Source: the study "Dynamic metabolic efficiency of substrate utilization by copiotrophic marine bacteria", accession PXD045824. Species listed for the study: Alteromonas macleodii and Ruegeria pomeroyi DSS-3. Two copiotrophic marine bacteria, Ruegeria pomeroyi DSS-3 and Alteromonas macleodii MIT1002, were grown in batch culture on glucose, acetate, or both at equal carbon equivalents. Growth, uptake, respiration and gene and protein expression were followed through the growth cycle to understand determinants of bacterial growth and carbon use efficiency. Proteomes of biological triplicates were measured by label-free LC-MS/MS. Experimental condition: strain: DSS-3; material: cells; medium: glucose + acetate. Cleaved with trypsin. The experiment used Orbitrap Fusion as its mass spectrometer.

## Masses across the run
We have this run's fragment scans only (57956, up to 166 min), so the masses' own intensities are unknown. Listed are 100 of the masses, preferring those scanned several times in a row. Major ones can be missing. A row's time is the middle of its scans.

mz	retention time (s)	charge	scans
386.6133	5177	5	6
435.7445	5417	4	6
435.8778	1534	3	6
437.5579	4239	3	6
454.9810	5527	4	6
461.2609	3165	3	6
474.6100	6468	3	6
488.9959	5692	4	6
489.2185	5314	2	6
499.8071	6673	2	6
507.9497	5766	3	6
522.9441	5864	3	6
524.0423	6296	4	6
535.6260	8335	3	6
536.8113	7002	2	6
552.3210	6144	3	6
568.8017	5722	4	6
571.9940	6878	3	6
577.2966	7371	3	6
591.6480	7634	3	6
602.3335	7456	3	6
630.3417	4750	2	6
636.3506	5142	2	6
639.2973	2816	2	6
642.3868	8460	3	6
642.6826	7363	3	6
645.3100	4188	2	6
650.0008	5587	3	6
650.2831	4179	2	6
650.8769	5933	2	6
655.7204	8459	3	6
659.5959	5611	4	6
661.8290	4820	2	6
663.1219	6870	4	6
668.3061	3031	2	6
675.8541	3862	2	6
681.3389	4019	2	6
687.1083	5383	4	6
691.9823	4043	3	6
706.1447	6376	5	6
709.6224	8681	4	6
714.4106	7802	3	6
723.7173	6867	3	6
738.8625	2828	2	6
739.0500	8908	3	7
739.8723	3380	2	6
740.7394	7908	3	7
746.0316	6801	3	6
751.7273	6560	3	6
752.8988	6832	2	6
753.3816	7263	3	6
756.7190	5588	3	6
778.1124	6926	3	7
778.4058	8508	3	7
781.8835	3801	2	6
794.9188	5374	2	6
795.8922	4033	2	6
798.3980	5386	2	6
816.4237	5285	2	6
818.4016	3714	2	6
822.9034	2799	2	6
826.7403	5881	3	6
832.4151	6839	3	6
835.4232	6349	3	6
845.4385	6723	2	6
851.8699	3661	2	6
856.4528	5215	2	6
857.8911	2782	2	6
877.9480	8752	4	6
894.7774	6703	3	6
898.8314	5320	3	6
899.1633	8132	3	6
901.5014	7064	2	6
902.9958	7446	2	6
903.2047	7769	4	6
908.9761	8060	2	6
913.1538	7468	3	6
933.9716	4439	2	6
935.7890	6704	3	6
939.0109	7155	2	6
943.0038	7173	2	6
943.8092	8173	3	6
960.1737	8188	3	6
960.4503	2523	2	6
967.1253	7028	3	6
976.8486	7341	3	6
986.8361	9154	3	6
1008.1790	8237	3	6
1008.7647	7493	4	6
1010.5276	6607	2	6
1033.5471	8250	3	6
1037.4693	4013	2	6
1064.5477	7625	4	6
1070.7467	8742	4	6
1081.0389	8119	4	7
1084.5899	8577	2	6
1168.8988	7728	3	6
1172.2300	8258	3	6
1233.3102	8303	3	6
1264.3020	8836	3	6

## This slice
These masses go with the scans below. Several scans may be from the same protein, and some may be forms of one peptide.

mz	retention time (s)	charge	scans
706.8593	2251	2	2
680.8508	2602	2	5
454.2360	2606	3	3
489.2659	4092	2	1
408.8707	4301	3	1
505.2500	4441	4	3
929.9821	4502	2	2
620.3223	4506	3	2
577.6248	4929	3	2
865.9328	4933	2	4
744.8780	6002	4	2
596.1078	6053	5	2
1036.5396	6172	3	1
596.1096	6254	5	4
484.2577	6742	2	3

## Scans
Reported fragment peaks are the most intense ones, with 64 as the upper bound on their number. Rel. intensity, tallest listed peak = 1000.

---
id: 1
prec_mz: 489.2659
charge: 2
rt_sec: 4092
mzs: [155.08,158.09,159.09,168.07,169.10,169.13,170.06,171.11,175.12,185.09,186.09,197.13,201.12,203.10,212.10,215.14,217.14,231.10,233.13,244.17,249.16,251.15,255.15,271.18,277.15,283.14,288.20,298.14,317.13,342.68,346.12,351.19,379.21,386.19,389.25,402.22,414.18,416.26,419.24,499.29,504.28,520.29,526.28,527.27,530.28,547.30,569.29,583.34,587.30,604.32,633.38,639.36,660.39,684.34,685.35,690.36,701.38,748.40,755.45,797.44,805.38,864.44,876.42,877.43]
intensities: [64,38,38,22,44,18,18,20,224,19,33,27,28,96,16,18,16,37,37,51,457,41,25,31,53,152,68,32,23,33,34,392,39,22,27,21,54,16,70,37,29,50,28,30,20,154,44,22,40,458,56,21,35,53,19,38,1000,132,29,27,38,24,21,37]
Proposed sequence: IYPGQMLR, 99%
Source protein: LysM/phospholipid-binding domain protein (SPO3004, Q5LP46)
Peaks accounted for: 155.08 -> internal PG | 158.09 -> y1-NH3 | 175.12 -> y1 | 186.09 -> internal GQ | 249.16 -> a2 | 271.18 -> y2-NH3 | 277.15 -> b2 | 283.14 -> internal PGQ | 288.20 -> y2 | 317.13 -> internal GQM | 342.68 -> y6-NH3++ | 351.19 -> y6++ | 402.22 -> y3-NH3 | 414.18 -> internal PGQM | 419.24 -> y3 | 527.27 -> internal PGQML | 530.28 -> y4-NH3 | 547.30 -> y4 | 587.30 -> y5-NH3 | 604.32 -> y5 | 701.38 -> y6 | 864.44 -> y7

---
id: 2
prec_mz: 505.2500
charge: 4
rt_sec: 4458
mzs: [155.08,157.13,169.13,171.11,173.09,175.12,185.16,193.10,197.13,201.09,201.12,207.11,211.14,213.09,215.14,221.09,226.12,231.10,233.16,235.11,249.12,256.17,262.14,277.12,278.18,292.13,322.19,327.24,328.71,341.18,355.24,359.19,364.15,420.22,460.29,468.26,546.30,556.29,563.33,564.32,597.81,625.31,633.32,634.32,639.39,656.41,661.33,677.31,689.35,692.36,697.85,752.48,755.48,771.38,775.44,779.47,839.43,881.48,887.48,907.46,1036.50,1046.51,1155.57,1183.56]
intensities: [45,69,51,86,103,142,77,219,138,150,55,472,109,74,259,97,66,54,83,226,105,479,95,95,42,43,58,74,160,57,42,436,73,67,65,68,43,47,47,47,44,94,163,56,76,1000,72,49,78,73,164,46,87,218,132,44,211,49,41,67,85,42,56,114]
Proposed sequence: YAEIFEANRPMLSHPDK, 99%
Source protein: LysM/phospholipid-binding domain protein (SPO3004, Q5LP46)
Peaks accounted for: 207.11 -> a2 | 235.11 -> b2 | 262.14 -> y2 | 341.18 -> y3-H2O | 359.19 -> y3 | 364.15 -> b3 | 597.81 -> y10++ | 633.32 -> y11++ | 697.85 -> y12++ | 771.38 -> y13++

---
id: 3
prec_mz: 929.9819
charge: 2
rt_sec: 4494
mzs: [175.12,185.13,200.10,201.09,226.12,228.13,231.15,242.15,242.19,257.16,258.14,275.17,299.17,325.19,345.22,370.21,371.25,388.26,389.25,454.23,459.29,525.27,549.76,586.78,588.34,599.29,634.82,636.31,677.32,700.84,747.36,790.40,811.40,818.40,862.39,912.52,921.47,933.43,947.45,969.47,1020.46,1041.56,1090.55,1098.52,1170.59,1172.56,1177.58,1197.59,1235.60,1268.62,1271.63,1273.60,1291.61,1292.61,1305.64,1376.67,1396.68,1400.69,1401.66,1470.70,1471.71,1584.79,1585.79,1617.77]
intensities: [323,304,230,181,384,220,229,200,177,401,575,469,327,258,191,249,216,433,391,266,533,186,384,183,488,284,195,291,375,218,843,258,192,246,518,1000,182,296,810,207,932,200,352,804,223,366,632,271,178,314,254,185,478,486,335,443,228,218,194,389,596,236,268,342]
Proposed sequence: KLFGGGEEEPQVEALQK, 99%
Source protein: LysM/phospholipid-binding domain protein (SPO3004, Q5LP46)
Peaks accounted for: 185.13 -> internal AL | 201.09 -> internal EA | 226.12 -> internal PQ | 228.13 -> internal QV | 242.15 -> internal LQ | 242.19 -> b2 | 257.16 -> y2-H2O | 258.14 -> y2-NH3 | 275.17 -> y2 | 325.19 -> internal PQV | 371.25 -> b3-H2O | 388.26 -> y3 | 389.25 -> b3 | 454.23 -> internal EPQV | 459.29 -> y4 | 525.27 -> internal PQVEA | 586.78 -> b11++ | 588.34 -> y5 | 636.31 -> b12++ | 700.84 -> b13++ | 818.40 -> b8 | 912.52 -> y8 | 921.47 -> precursor-NH3++ | 947.45 -> b9 | 1041.56 -> y9 | 1170.59 -> y10 | 1172.56 -> b11 | 1271.63 -> b12 | 1470.70 -> y14 | 1471.71 -> b14 | 1584.79 -> b15 | 1585.79 -> b15 isotope | 1617.77 -> y15

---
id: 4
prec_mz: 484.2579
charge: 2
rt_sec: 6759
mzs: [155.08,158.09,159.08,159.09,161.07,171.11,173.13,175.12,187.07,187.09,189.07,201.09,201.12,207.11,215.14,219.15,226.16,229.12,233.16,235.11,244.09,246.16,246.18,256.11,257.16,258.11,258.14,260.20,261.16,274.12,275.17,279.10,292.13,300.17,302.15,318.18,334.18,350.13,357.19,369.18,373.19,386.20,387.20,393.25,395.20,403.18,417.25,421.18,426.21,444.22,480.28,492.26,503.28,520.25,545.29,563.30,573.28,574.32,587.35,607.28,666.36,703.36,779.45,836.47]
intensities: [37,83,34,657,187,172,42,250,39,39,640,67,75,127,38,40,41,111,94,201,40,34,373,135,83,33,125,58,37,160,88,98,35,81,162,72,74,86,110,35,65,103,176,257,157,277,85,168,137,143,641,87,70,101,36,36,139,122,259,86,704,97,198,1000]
Proposed sequence: MGLWSFVK, 99%
Source protein: LysM/phospholipid-binding domain protein (SPO3004, Q5LP46)
Peaks accounted for: 159.09 -> W immonium | 161.07 -> a2 | 171.11 -> internal GL | 189.07 -> b2 | 207.11 -> internal SF-CO | 235.11 -> internal SF | 246.18 -> y2 | 256.11 -> internal WS-H2O | 274.12 -> internal WS | 302.15 -> b3 | 334.18 -> internal SFV | 357.19 -> internal GLW | 387.20 -> internal LWS | 393.25 -> y3 | 403.18 -> internal WSF-H2O | 421.18 -> internal WSF | 444.22 -> internal GLWS | 480.28 -> y4 | 520.25 -> internal WSFV | 666.36 -> y5 | 779.45 -> y6 | 836.47 -> y7

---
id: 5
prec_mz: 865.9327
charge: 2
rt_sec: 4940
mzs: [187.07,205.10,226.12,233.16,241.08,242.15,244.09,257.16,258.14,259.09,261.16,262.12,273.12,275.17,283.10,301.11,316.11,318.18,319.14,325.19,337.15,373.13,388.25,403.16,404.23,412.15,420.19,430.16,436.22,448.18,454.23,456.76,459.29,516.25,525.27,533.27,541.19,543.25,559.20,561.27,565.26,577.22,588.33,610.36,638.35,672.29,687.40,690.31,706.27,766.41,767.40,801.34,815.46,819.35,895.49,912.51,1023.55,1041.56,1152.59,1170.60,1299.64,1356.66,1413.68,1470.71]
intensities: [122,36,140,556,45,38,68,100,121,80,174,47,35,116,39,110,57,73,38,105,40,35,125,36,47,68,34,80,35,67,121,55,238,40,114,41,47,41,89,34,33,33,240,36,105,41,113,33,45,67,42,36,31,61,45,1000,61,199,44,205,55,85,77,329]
Compared with scan 3, the neutral mass is about 128.10 Da lighter. The peaks in common include scan 3's y2, y3, y4, y5, y8, y9, y10 and y14. Moved by the same mass: that scan's b3 to 261.16 (b2 here), b8 to 690.31 (b7 here), b9 to 819.35 (b8 here).
Proposed sequence: LFGGGEEEPQVEALQK, 99%
Source protein: LysM/phospholipid-binding domain protein (SPO3004, Q5LP46)
Peaks accounted for: 187.07 -> internal GE | 205.10 -> internal FG | 226.12 -> internal PQ | 233.16 -> a2 | 241.08 -> internal EE-H2O | 242.15 -> internal LQ | 244.09 -> internal GGE | 257.16 -> y2-H2O | 258.14 -> y2-NH3 | 259.09 -> internal EE | 261.16 -> b2 | 262.12 -> internal FGG | 275.17 -> y2 | 301.11 -> internal GGGE | 316.11 -> internal GEE | 318.18 -> b3 | 319.14 -> internal FGGG | 325.19 -> internal PQV | 373.13 -> internal GGEE | 388.25 -> y3 | 454.23 -> internal EPQV | 456.76 -> y8++ | 459.29 -> y4 | 525.27 -> internal PQVEA | 533.27 -> a6 | 543.25 -> b6-H2O | 561.27 -> b6 | 588.33 -> y5 | 638.35 -> internal PQVEAL | 672.29 -> b7-H2O | 687.40 -> y6 | 690.31 -> b7 | 801.34 -> b8-H2O | 815.46 -> y7 | 819.35 -> b8 | 895.49 -> y8-NH3 | 912.51 -> y8 | 1023.55 -> y9-H2O | 1041.56 -> y9 | 1152.59 -> y10-H2O | 1170.60 -> y10 | 1299.64 -> y11 | 1356.66 -> y12 | 1413.68 -> y13 | 1470.71 -> y14

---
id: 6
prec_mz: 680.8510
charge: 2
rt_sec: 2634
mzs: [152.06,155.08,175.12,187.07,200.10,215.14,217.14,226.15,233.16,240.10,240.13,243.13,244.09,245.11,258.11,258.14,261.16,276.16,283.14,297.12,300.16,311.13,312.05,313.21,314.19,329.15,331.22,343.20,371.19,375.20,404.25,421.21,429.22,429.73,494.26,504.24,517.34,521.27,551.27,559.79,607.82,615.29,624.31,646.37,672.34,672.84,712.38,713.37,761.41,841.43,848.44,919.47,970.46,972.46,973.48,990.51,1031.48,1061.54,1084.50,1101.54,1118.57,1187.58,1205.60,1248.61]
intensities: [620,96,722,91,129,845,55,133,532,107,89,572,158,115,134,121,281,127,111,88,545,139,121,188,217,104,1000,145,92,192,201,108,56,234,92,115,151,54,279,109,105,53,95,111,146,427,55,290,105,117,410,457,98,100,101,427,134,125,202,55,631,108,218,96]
Proposed sequence: LEGAAASDELKEK, 99%
Source protein: LysM/phospholipid-binding domain protein (SPO3004, Q5LP46)
Peaks accounted for: 187.07 -> internal EG | 200.10 -> internal GAA | 215.14 -> a2 | 240.10 -> internal EGA-H2O | 243.13 -> b2 | 258.11 -> internal EGA | 258.14 -> y2-H2O | 276.16 -> y2 | 300.16 -> b3 | 329.15 -> internal EGAA | 343.20 -> a4 | 371.19 -> b4 | 404.25 -> y3 | 517.34 -> y4 | 551.27 -> y11-NH3++ | 559.79 -> y11++ | 624.31 -> y12++ | 646.37 -> y5 | 672.34 -> precursor-NH3++ | 761.41 -> y6 | 848.44 -> y7 | 919.47 -> y8 | 973.48 -> y9-NH3 | 990.51 -> y9 | 1061.54 -> y10 | 1101.54 -> y11-NH3 | 1118.57 -> y11

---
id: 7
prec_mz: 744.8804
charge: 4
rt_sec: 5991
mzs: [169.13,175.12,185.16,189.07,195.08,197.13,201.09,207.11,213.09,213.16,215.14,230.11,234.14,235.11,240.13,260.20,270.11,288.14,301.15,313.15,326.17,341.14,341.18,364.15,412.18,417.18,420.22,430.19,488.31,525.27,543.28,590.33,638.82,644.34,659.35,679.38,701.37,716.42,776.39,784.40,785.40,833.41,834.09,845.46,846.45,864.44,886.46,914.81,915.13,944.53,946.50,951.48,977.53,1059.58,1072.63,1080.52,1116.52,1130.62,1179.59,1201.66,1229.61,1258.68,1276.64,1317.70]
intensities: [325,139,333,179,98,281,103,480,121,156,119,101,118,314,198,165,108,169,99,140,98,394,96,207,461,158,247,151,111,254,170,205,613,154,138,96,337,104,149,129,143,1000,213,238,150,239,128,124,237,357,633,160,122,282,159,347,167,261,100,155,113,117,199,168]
Relative to scan 2, this peptide measures about 958.52 Da heavier. Recurring here: scan 2's b2 and b3. Shifted by that mass: scan 2's y3 to 1317.70 (y11 here).
Proposed sequence: YAEIFEANRPMLSHPDKIYPGQMLR, 90%
Source protein: LysM/phospholipid-binding domain protein (SPO3004, Q5LP46)
Peaks accounted for: 175.12 -> y1 | 207.11 -> a2 | 235.11 -> b2 | 364.15 -> b3 | 659.35 -> y11++ | 701.37 -> y6 | 834.09 -> y21+++ | 864.44 -> y7 | 914.81 -> y23+++ | 977.53 -> y8 | 1317.70 -> y11
Likely interfering peptide: MGVEKVELDDLLK, 2+, precursor 744.90. Ions: 189.07 -> b2 | 260.20 -> y2 | 417.18 -> b4 | 488.31 -> y4 | 644.34 -> b6 | 845.46 -> y7 | 944.53 -> y8 | 1072.63 -> y9 | 1116.52 -> b10 | 1201.66 -> y10 | 1229.61 -> b11

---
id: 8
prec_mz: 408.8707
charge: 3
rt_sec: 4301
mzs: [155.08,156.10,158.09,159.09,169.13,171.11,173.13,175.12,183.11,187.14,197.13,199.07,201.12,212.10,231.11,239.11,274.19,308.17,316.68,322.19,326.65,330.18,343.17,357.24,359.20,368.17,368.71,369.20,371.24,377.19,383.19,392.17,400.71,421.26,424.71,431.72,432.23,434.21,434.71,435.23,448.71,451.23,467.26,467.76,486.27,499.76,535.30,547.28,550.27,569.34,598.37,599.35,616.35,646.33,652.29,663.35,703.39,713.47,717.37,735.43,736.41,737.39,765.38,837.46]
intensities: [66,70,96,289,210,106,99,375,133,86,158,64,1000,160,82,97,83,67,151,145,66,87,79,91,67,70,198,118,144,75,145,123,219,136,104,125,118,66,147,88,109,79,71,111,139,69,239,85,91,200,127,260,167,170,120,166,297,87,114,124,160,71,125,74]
Proposed sequence: MGDWHRLPVGG, 90%
Source protein: tRNA dimethylallyltransferase (miaA, Q5LSV5)
Peaks accounted for: 159.09 -> W immonium | 392.17 -> b6++ | 448.71 -> b7++ | 547.28 -> y10++ | 598.37 -> y6 | 735.43 -> y7

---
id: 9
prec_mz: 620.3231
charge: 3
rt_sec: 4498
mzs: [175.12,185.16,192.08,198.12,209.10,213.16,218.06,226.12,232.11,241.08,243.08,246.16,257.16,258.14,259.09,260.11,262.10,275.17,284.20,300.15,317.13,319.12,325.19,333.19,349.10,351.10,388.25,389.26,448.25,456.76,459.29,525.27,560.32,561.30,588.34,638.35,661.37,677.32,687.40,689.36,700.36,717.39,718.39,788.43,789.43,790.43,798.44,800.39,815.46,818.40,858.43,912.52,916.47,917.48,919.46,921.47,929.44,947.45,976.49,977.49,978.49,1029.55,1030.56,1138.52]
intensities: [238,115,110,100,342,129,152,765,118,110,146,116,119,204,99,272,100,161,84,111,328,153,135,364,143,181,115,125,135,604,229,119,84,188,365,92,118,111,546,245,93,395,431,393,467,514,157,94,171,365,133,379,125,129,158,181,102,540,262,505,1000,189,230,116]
The same neutral mass as scan 3, at another charge and at about the same time. Shared peaks include scan 3's b3, b8, b9, y2, y3, y4, y5 and y8.
Proposed sequence: KLFGGGEEEPQVEALQK, 99%
Source protein: LysM/phospholipid-binding domain protein (SPO3004, Q5LP46)
Peaks accounted for: 257.16 -> y2-H2O | 258.14 -> y2-NH3 | 275.17 -> y2 | 300.15 -> internal VEA | 325.19 -> internal PQV | 388.25 -> y3 | 389.26 -> b3 | 448.25 -> y8-NH3++ | 456.76 -> y8++ | 459.29 -> y4 | 525.27 -> internal PQVEA | 560.32 -> b6 | 588.34 -> y5 | 638.35 -> internal PQVEAL | 661.37 -> a7 | 687.40 -> y6 | 689.36 -> b7 | 798.44 -> y7-NH3 | 800.39 -> b8-H2O | 815.46 -> y7 | 818.40 -> b8 | 912.52 -> y8 | 919.46 -> a9 | 929.44 -> b9-H2O | 947.45 -> b9

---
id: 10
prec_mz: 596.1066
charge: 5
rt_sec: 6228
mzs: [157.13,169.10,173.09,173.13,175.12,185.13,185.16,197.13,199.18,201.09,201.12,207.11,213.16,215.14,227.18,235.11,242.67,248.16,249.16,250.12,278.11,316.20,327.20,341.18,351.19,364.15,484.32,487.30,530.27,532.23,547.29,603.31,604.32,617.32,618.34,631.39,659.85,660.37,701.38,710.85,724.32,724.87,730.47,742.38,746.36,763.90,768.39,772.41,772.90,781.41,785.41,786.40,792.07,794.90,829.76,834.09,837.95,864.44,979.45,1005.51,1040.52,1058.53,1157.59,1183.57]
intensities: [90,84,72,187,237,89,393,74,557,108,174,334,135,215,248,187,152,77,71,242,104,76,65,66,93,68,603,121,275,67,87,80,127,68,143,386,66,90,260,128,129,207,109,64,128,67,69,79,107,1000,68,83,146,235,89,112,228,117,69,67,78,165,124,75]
The same neutral mass as scan 7, at another charge, but 4 min later. Recurring here: that scan's b2, b3, y1, y6, y7 and y21+++.
Proposed sequence: YAEIFEANRPMLSHPDKIYPGQMLR, 90%
Source protein: LysM/phospholipid-binding domain protein (SPO3004, Q5LP46)
Peaks accounted for: 175.12 -> y1 | 207.11 -> a2 | 235.11 -> b2 | 351.19 -> y6++ | 364.15 -> b3 | 604.32 -> y5 | 701.38 -> y6 | 834.09 -> y21+++ | 864.44 -> y7
Likely interfering peptide: LLLC(cam)REDGTVFPLVR, 3+, precursor 596.67. Ions: 227.18 -> b2 | 484.32 -> y4 | 631.39 -> y5 | 730.47 -> y6 | 1058.53 -> b9 | 1157.59 -> b10

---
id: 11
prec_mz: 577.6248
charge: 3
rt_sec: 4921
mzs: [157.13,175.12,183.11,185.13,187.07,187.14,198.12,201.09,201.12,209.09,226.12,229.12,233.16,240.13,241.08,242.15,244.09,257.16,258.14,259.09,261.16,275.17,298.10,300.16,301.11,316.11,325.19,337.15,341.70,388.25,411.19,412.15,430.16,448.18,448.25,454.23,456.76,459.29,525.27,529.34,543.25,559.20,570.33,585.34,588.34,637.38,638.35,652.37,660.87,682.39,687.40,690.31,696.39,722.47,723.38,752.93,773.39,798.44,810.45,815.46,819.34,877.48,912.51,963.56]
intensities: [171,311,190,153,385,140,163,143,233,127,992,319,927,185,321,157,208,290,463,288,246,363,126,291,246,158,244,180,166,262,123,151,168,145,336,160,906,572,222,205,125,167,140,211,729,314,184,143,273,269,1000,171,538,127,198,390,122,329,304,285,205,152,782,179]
The same neutral mass as scan 5, at another charge and at about the same time. Shared peaks include scan 5's y2, y3, y4, y5, y6, y7, y8 and y8++.
Proposed sequence: LFGGGEEEPQVEALQK, 99%
Source protein: LysM/phospholipid-binding domain protein (SPO3004, Q5LP46)
Peaks accounted for: 157.13 -> internal AL-CO | 185.13 -> internal AL | 187.07 -> internal GE | 198.12 -> internal PQ-CO | 201.09 -> internal EA | 201.12 -> internal VE-CO | 226.12 -> internal PQ | 229.12 -> internal VE | 233.16 -> a2 | 241.08 -> internal EE-H2O | 242.15 -> internal LQ | 244.09 -> internal GGE | 257.16 -> y2-H2O | 258.14 -> y2-NH3 | 259.09 -> internal EE | 261.16 -> b2 | 275.17 -> y2 | 298.10 -> internal GEE-H2O | 300.16 -> internal VEA | 301.11 -> internal GGGE | 316.11 -> internal GEE | 325.19 -> internal PQV | 388.25 -> y3 | 448.25 -> y8-NH3++ | 454.23 -> internal EPQV | 456.76 -> y8++ | 459.29 -> y4 | 525.27 -> internal PQVEA | 543.25 -> b6-H2O | 570.33 -> y5-H2O | 588.34 -> y5 | 638.35 -> internal PQVEAL | 687.40 -> y6 | 690.31 -> b7 | 798.44 -> y7-NH3 | 815.46 -> y7 | 819.34 -> b8 | 912.51 -> y8

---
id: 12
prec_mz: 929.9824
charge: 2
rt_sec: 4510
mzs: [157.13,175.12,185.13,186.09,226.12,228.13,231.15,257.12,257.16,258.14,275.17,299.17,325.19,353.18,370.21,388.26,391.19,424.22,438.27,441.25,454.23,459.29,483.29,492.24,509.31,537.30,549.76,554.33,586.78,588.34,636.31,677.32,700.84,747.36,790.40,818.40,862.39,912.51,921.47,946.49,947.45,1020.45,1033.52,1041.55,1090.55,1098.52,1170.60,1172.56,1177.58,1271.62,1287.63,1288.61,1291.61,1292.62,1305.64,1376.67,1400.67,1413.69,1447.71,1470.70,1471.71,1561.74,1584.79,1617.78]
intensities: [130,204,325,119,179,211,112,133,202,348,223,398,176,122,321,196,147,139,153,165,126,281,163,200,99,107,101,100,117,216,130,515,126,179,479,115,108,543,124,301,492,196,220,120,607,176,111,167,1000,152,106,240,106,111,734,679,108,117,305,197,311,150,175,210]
The same precursor as scan 3 and at about the same time. Recurring here: that scan's y3, y4, y5, y8, y9, y10, y14 and y15.
Proposed sequence: KLFGGGEEEPQVEALQK, 99%
Source protein: LysM/phospholipid-binding domain protein (SPO3004, Q5LP46)
Peaks accounted for: 257.16 -> y2-H2O | 258.14 -> y2-NH3 | 275.17 -> y2 | 325.19 -> internal PQV | 388.26 -> y3 | 454.23 -> internal EPQV | 459.29 -> y4 | 586.78 -> b11++ | 588.34 -> y5 | 636.31 -> b12++ | 700.84 -> b13++ | 818.40 -> b8 | 912.51 -> y8 | 921.47 -> precursor-NH3++ | 947.45 -> b9 | 1041.55 -> y9 | 1170.60 -> y10 | 1172.56 -> b11 | 1271.62 -> b12 | 1400.67 -> b13 | 1413.69 -> y13 | 1470.70 -> y14 | 1471.71 -> b14 | 1584.79 -> b15 | 1617.78 -> y15
Likely interfering peptide: LALNAAQSGSGVLGQTSER, 2+, precursor 929.98. Ions: 175.12 -> y1 | 185.13 -> b2 | 391.19 -> y3 | 483.29 -> b5 | 492.24 -> y4 | 554.33 -> b6 | 677.32 -> y6 | 790.40 -> y7 | 946.49 -> y9 | 1033.52 -> y10 | 1090.55 -> y11 | 1177.58 -> y12 | 1305.64 -> y13 | 1376.67 -> y14 | 1447.71 -> y15

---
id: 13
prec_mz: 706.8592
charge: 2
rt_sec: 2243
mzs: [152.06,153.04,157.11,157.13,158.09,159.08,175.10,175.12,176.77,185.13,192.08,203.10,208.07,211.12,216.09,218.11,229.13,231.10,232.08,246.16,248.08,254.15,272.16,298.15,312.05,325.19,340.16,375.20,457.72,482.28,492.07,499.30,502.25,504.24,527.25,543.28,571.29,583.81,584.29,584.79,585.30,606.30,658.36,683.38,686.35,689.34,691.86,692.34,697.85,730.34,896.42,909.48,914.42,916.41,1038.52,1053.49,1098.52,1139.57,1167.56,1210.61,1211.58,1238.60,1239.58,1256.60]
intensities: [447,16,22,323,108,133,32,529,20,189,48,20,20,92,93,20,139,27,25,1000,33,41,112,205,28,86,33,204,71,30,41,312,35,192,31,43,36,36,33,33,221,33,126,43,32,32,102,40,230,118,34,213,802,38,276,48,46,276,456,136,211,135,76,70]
Proposed sequence: AISARPSPEEEAR, 99%
Source protein: tRNA dimethylallyltransferase (miaA, Q5LSV5)
Peaks accounted for: 157.11 -> y1-H2O | 157.13 -> a2 | 158.09 -> y1-NH3 | 159.08 -> internal SA | 175.12 -> y1 | 185.13 -> b2 | 229.13 -> y2-NH3 | 246.16 -> y2 | 254.15 -> b3-H2O | 272.16 -> b3 | 325.19 -> b4-H2O | 375.20 -> y3 | 457.72 -> y8++ | 482.28 -> b5-NH3 | 499.30 -> b5 | 504.24 -> y4 | 527.25 -> y9-NH3++ | 571.29 -> y10++ | 584.29 -> b11++ | 683.38 -> b7 | 697.85 -> precursor-H2O++ | 730.34 -> y6 | 909.48 -> b9 | 914.42 -> y8 | 1038.52 -> b10 | 1053.49 -> y9-NH3 | 1139.57 -> a11 | 1167.56 -> b11 | 1210.61 -> a12 | 1238.60 -> b12

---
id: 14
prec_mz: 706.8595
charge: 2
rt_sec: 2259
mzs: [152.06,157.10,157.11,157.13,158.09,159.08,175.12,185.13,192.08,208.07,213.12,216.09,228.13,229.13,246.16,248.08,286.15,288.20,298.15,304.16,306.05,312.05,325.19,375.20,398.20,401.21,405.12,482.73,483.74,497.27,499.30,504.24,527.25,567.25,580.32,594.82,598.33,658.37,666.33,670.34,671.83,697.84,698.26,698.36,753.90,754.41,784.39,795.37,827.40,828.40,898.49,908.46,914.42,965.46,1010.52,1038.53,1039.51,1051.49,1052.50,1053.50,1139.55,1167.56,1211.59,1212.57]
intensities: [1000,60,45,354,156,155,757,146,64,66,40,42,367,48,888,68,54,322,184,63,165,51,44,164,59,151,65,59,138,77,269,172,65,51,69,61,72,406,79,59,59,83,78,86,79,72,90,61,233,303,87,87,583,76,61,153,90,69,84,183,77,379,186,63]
The same precursor as scan 13 and at about the same time. Shared peaks include that scan's b5, b10, b11, y1, y2, y3, y4 and y8.
Proposed sequence: AISARPSPEEEAR, 99%
Source protein: tRNA dimethylallyltransferase (miaA, Q5LSV5)
Peaks accounted for: 157.11 -> y1-H2O | 157.13 -> a2 | 158.09 -> y1-NH3 | 159.08 -> internal SA | 175.12 -> y1 | 185.13 -> b2 | 229.13 -> y2-NH3 | 246.16 -> y2 | 325.19 -> b4-H2O | 375.20 -> y3 | 499.30 -> b5 | 504.24 -> y4 | 527.25 -> y9-NH3++ | 914.42 -> y8 | 1038.53 -> b10 | 1053.50 -> y9-NH3 | 1167.56 -> b11

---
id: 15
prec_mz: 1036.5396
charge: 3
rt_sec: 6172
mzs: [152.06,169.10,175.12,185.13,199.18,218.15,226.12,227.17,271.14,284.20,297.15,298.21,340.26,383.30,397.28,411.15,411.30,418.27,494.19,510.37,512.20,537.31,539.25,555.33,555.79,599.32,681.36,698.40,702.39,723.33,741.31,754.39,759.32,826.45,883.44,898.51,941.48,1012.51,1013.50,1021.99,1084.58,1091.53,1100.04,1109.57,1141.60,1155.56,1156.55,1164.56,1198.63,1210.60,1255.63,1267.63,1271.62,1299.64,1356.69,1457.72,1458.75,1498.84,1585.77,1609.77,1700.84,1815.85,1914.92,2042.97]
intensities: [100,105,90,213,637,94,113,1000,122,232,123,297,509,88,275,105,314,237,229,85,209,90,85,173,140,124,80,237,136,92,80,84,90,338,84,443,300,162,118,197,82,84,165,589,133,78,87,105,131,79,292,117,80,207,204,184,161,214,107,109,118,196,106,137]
Proposed sequence: IILAVGNVEGVGAVDDQTTGGGGEPVFHTVAK, 99%
Source protein: LysM/phospholipid-binding domain protein (SPO3004, Q5LP46)
Peaks accounted for: 185.13 -> internal LA | 199.18 -> a2 | 218.15 -> y2 | 227.17 -> b2 | 271.14 -> internal VGN | 284.20 -> internal LAV | 298.21 -> internal ILA | 340.26 -> b3 | 383.30 -> a4 | 397.28 -> internal ILAV | 411.30 -> b4 | 418.27 -> y4 | 510.37 -> b5 | 537.31 -> y5-H2O | 555.33 -> y5 | 702.39 -> y6 | 898.51 -> y8 | 1021.99 -> y21++ | 1084.58 -> y10 | 1091.53 -> y23-NH3++ | 1100.04 -> y23++ | 1141.60 -> y11 | 1155.56 -> y24-H2O++ | 1164.56 -> y24++ | 1198.63 -> y12 | 1255.63 -> y13 | 1299.64 -> y27++ | 1356.69 -> y14 | 1457.72 -> y15 | 1585.77 -> y16 | 1700.84 -> y17 | 1815.85 -> y18 | 1914.92 -> y19 | 2042.97 -> y21

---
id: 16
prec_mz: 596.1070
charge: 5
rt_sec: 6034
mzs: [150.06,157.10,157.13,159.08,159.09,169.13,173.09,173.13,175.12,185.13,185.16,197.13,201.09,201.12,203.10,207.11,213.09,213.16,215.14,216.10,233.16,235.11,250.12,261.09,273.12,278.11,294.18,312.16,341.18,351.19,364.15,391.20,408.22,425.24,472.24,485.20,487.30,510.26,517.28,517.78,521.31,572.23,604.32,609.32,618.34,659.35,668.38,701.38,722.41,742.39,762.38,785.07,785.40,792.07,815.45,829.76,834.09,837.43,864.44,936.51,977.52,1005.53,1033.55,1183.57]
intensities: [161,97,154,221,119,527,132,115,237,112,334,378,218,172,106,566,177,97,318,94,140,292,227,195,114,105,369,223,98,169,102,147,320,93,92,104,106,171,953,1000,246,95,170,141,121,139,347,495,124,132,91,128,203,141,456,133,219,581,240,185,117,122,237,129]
Same precursor as scan 10, but 3 min earlier. Recurring here: that scan's b2, b3, y1, y5, y6, y6++, y7 and y21+++.
Proposed sequence: YAEIFEANRPMLSHPDKIYPGQMLR, 90%
Source protein: LysM/phospholipid-binding domain protein (SPO3004, Q5LP46)
Peaks accounted for: 175.12 -> y1 | 207.11 -> a2 | 235.11 -> b2 | 341.18 -> internal PDK | 351.19 -> y6++ | 364.15 -> b3 | 604.32 -> y5 | 659.35 -> y11++ | 701.38 -> y6 | 785.07 -> y20+++ | 785.40 -> y20+++ isotope | 834.09 -> y21+++ | 864.44 -> y7 | 977.52 -> y8

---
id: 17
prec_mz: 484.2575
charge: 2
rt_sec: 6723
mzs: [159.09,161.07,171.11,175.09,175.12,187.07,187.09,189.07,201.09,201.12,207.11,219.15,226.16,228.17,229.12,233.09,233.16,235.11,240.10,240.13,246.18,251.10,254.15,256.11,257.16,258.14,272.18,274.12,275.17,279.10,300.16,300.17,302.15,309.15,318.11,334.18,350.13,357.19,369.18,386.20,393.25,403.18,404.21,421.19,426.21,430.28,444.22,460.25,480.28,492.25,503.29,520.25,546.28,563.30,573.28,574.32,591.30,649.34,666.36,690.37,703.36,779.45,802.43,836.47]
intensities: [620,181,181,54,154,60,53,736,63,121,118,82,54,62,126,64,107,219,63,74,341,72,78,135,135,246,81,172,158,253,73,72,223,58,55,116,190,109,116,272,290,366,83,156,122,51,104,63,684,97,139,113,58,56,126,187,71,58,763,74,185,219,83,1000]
The same precursor as scan 4. Recurring here: that scan's b2, b3, y2, y3, y4, y5, y6 and y7.
Proposed sequence: MGLWSFVK, 99%
Source protein: LysM/phospholipid-binding domain protein (SPO3004, Q5LP46)
Peaks accounted for: 159.09 -> W immonium | 161.07 -> a2 | 171.11 -> internal GL | 189.07 -> b2 | 207.11 -> internal SF-CO | 228.17 -> y2-H2O | 235.11 -> internal SF | 246.18 -> y2 | 256.11 -> internal WS-H2O | 274.12 -> internal WS | 302.15 -> b3 | 334.18 -> internal SFV | 393.25 -> y3 | 403.18 -> internal WSF-H2O | 421.19 -> internal WSF | 444.22 -> internal GLWS | 480.28 -> y4 | 520.25 -> internal WSFV | 666.36 -> y5 | 779.45 -> y6 | 836.47 -> y7

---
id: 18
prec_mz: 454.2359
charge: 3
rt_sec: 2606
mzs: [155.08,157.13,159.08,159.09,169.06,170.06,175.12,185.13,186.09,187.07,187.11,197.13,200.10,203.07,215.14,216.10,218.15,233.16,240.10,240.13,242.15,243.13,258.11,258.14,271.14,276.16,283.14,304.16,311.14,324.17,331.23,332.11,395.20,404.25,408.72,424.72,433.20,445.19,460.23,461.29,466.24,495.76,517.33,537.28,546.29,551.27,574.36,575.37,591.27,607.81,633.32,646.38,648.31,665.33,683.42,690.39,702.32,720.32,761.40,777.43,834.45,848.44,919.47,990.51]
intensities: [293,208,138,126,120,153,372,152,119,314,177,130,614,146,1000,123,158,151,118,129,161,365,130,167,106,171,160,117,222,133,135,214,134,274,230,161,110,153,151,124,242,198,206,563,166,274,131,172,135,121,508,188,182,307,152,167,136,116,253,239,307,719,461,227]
Same neutral mass as scan 6, at another charge and at about the same time. The peaks in common include that scan's y2, y3, y4, y5, y6, y7, y8 and y9.
Proposed sequence: LEGAAASDELKEK, 99%
Source protein: LysM/phospholipid-binding domain protein (SPO3004, Q5LP46)
Peaks accounted for: 200.10 -> internal GAA | 215.14 -> a2 | 240.10 -> internal EGA-H2O | 243.13 -> b2 | 258.11 -> internal EGA | 258.14 -> y2-H2O | 271.14 -> internal GAAA | 276.16 -> y2 | 332.11 -> internal SDE | 404.25 -> y3 | 424.72 -> y7++ | 445.19 -> internal SDEL | 495.76 -> y9++ | 517.33 -> y4 | 551.27 -> y11-NH3++ | 646.38 -> y5 | 761.40 -> y6 | 848.44 -> y7 | 919.47 -> y8 | 990.51 -> y9

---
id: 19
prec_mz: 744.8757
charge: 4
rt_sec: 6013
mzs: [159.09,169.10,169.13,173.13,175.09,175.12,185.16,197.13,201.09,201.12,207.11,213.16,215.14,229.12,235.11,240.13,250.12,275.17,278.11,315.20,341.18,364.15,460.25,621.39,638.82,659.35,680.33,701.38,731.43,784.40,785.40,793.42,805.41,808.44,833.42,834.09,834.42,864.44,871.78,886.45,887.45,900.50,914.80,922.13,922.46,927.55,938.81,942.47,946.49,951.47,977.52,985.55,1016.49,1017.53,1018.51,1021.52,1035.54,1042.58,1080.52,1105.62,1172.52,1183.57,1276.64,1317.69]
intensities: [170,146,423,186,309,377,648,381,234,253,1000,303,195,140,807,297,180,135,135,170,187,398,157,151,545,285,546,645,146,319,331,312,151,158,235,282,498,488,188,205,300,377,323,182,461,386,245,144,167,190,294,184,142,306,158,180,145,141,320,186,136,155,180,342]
The same precursor as scan 7 and at about the same time. Recurring here: scan 7's y1, y6, y7, y8, y11, y11++, y21+++ and y23+++.
Proposed sequence: YAEIFEANRPMLSHPDKIYPGQMLR, 90%
Source protein: LysM/phospholipid-binding domain protein (SPO3004, Q5LP46)
Peaks accounted for: 175.12 -> y1 | 207.11 -> a2 | 235.11 -> b2 | 341.18 -> internal PDK | 364.15 -> b3 | 659.35 -> y11++ | 701.38 -> y6 | 834.09 -> y21+++ | 834.42 -> y21+++ isotope | 864.44 -> y7 | 871.78 -> y22+++ | 914.80 -> y23+++ | 977.52 -> y8 | 1105.62 -> y9 | 1317.69 -> y11
Likely interfering peptide: QVAMHIAAVNPAALSEAEMDPVVVEKEK, 4+, precursor 744.88. Ions: 731.43 -> y6 | 927.55 -> y8 | 1035.54 -> b10 | 1042.58 -> y9

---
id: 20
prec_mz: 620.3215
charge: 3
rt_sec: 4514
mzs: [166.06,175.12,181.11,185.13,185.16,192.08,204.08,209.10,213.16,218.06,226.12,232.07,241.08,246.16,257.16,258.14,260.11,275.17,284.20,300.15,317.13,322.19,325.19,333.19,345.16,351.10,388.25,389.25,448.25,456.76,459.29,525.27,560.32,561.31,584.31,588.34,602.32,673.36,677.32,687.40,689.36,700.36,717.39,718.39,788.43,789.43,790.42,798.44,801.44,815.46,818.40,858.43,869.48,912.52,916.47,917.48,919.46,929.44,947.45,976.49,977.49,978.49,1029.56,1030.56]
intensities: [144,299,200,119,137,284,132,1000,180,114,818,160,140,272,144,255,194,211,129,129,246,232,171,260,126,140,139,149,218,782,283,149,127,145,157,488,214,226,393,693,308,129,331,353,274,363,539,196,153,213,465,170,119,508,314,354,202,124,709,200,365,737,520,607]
The same precursor as scan 9 and at about the same time. Recurring here: that scan's y2, y3, y4, y5, y6, y7, y8 and y8++.
Proposed sequence: KLFGGGEEEPQVEALQK, 99%
Source protein: LysM/phospholipid-binding domain protein (SPO3004, Q5LP46)
Peaks accounted for: 257.16 -> y2-H2O | 258.14 -> y2-NH3 | 275.17 -> y2 | 300.15 -> internal VEA | 325.19 -> internal PQV | 388.25 -> y3 | 389.25 -> b3 | 448.25 -> y8-NH3++ | 456.76 -> y8++ | 459.29 -> y4 | 525.27 -> internal PQVEA | 560.32 -> b6 | 588.34 -> y5 | 687.40 -> y6 | 689.36 -> b7 | 798.44 -> y7-NH3 | 815.46 -> y7 | 818.40 -> b8 | 912.52 -> y8 | 919.46 -> a9 | 929.44 -> b9-H2O | 947.45 -> b9

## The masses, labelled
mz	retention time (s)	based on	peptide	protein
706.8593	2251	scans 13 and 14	AISARPSPEEEAR	miaA
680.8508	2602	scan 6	LEGAAASDELKEK	LysM/phospholipid-binding domain protein (Q5LP46)
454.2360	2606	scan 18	LEGAAASDELKEK	LysM/phospholipid-binding domain protein (Q5LP46)
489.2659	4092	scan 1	IYPGQMLR	LysM/phospholipid-binding domain protein (Q5LP46)
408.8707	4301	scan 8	MGDWHRLPVGG	miaA
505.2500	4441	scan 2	YAEIFEANRPMLSHPDK	LysM/phospholipid-binding domain protein (Q5LP46)
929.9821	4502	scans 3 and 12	KLFGGGEEEPQVEALQK	LysM/phospholipid-binding domain protein (Q5LP46)
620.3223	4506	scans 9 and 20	KLFGGGEEEPQVEALQK	LysM/phospholipid-binding domain protein (Q5LP46)
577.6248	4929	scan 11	LFGGGEEEPQVEALQK	LysM/phospholipid-binding domain protein (Q5LP46)
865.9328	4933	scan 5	LFGGGEEEPQVEALQK	LysM/phospholipid-binding domain protein (Q5LP46)
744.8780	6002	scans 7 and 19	YAEIFEANRPMLSHPDKIYPGQMLR	LysM/phospholipid-binding domain protein (Q5LP46)
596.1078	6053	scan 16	YAEIFEANRPMLSHPDKIYPGQMLR	LysM/phospholipid-binding domain protein (Q5LP46)
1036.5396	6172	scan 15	IILAVGNVEGVGAVDDQTTGGGGEPVFHTVAK	LysM/phospholipid-binding domain protein (Q5LP46)
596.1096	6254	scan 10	YAEIFEANRPMLSHPDKIYPGQMLR	LysM/phospholipid-binding domain protein (Q5LP46)
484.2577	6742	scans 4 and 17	MGLWSFVK	LysM/phospholipid-binding domain protein (Q5LP46)

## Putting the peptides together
- Scans 1, 2, 3, 4, 5, 6, 7, 9, 10, 11, 12, 15, 16, 17, 18, 19 and 20: 8 peptides of LysM/phospholipid-binding domain protein (SPO3004, Q5LP46). These scans cover residues 1-8, 13-29, 52-96 and 114-138 of its 142 residues.
- Scans 8, 13 and 14: 2 peptides of tRNA dimethylallyltransferase (miaA, Q5LSV5). These scans cover residues 55-67 and 281-291 of its 291 residues.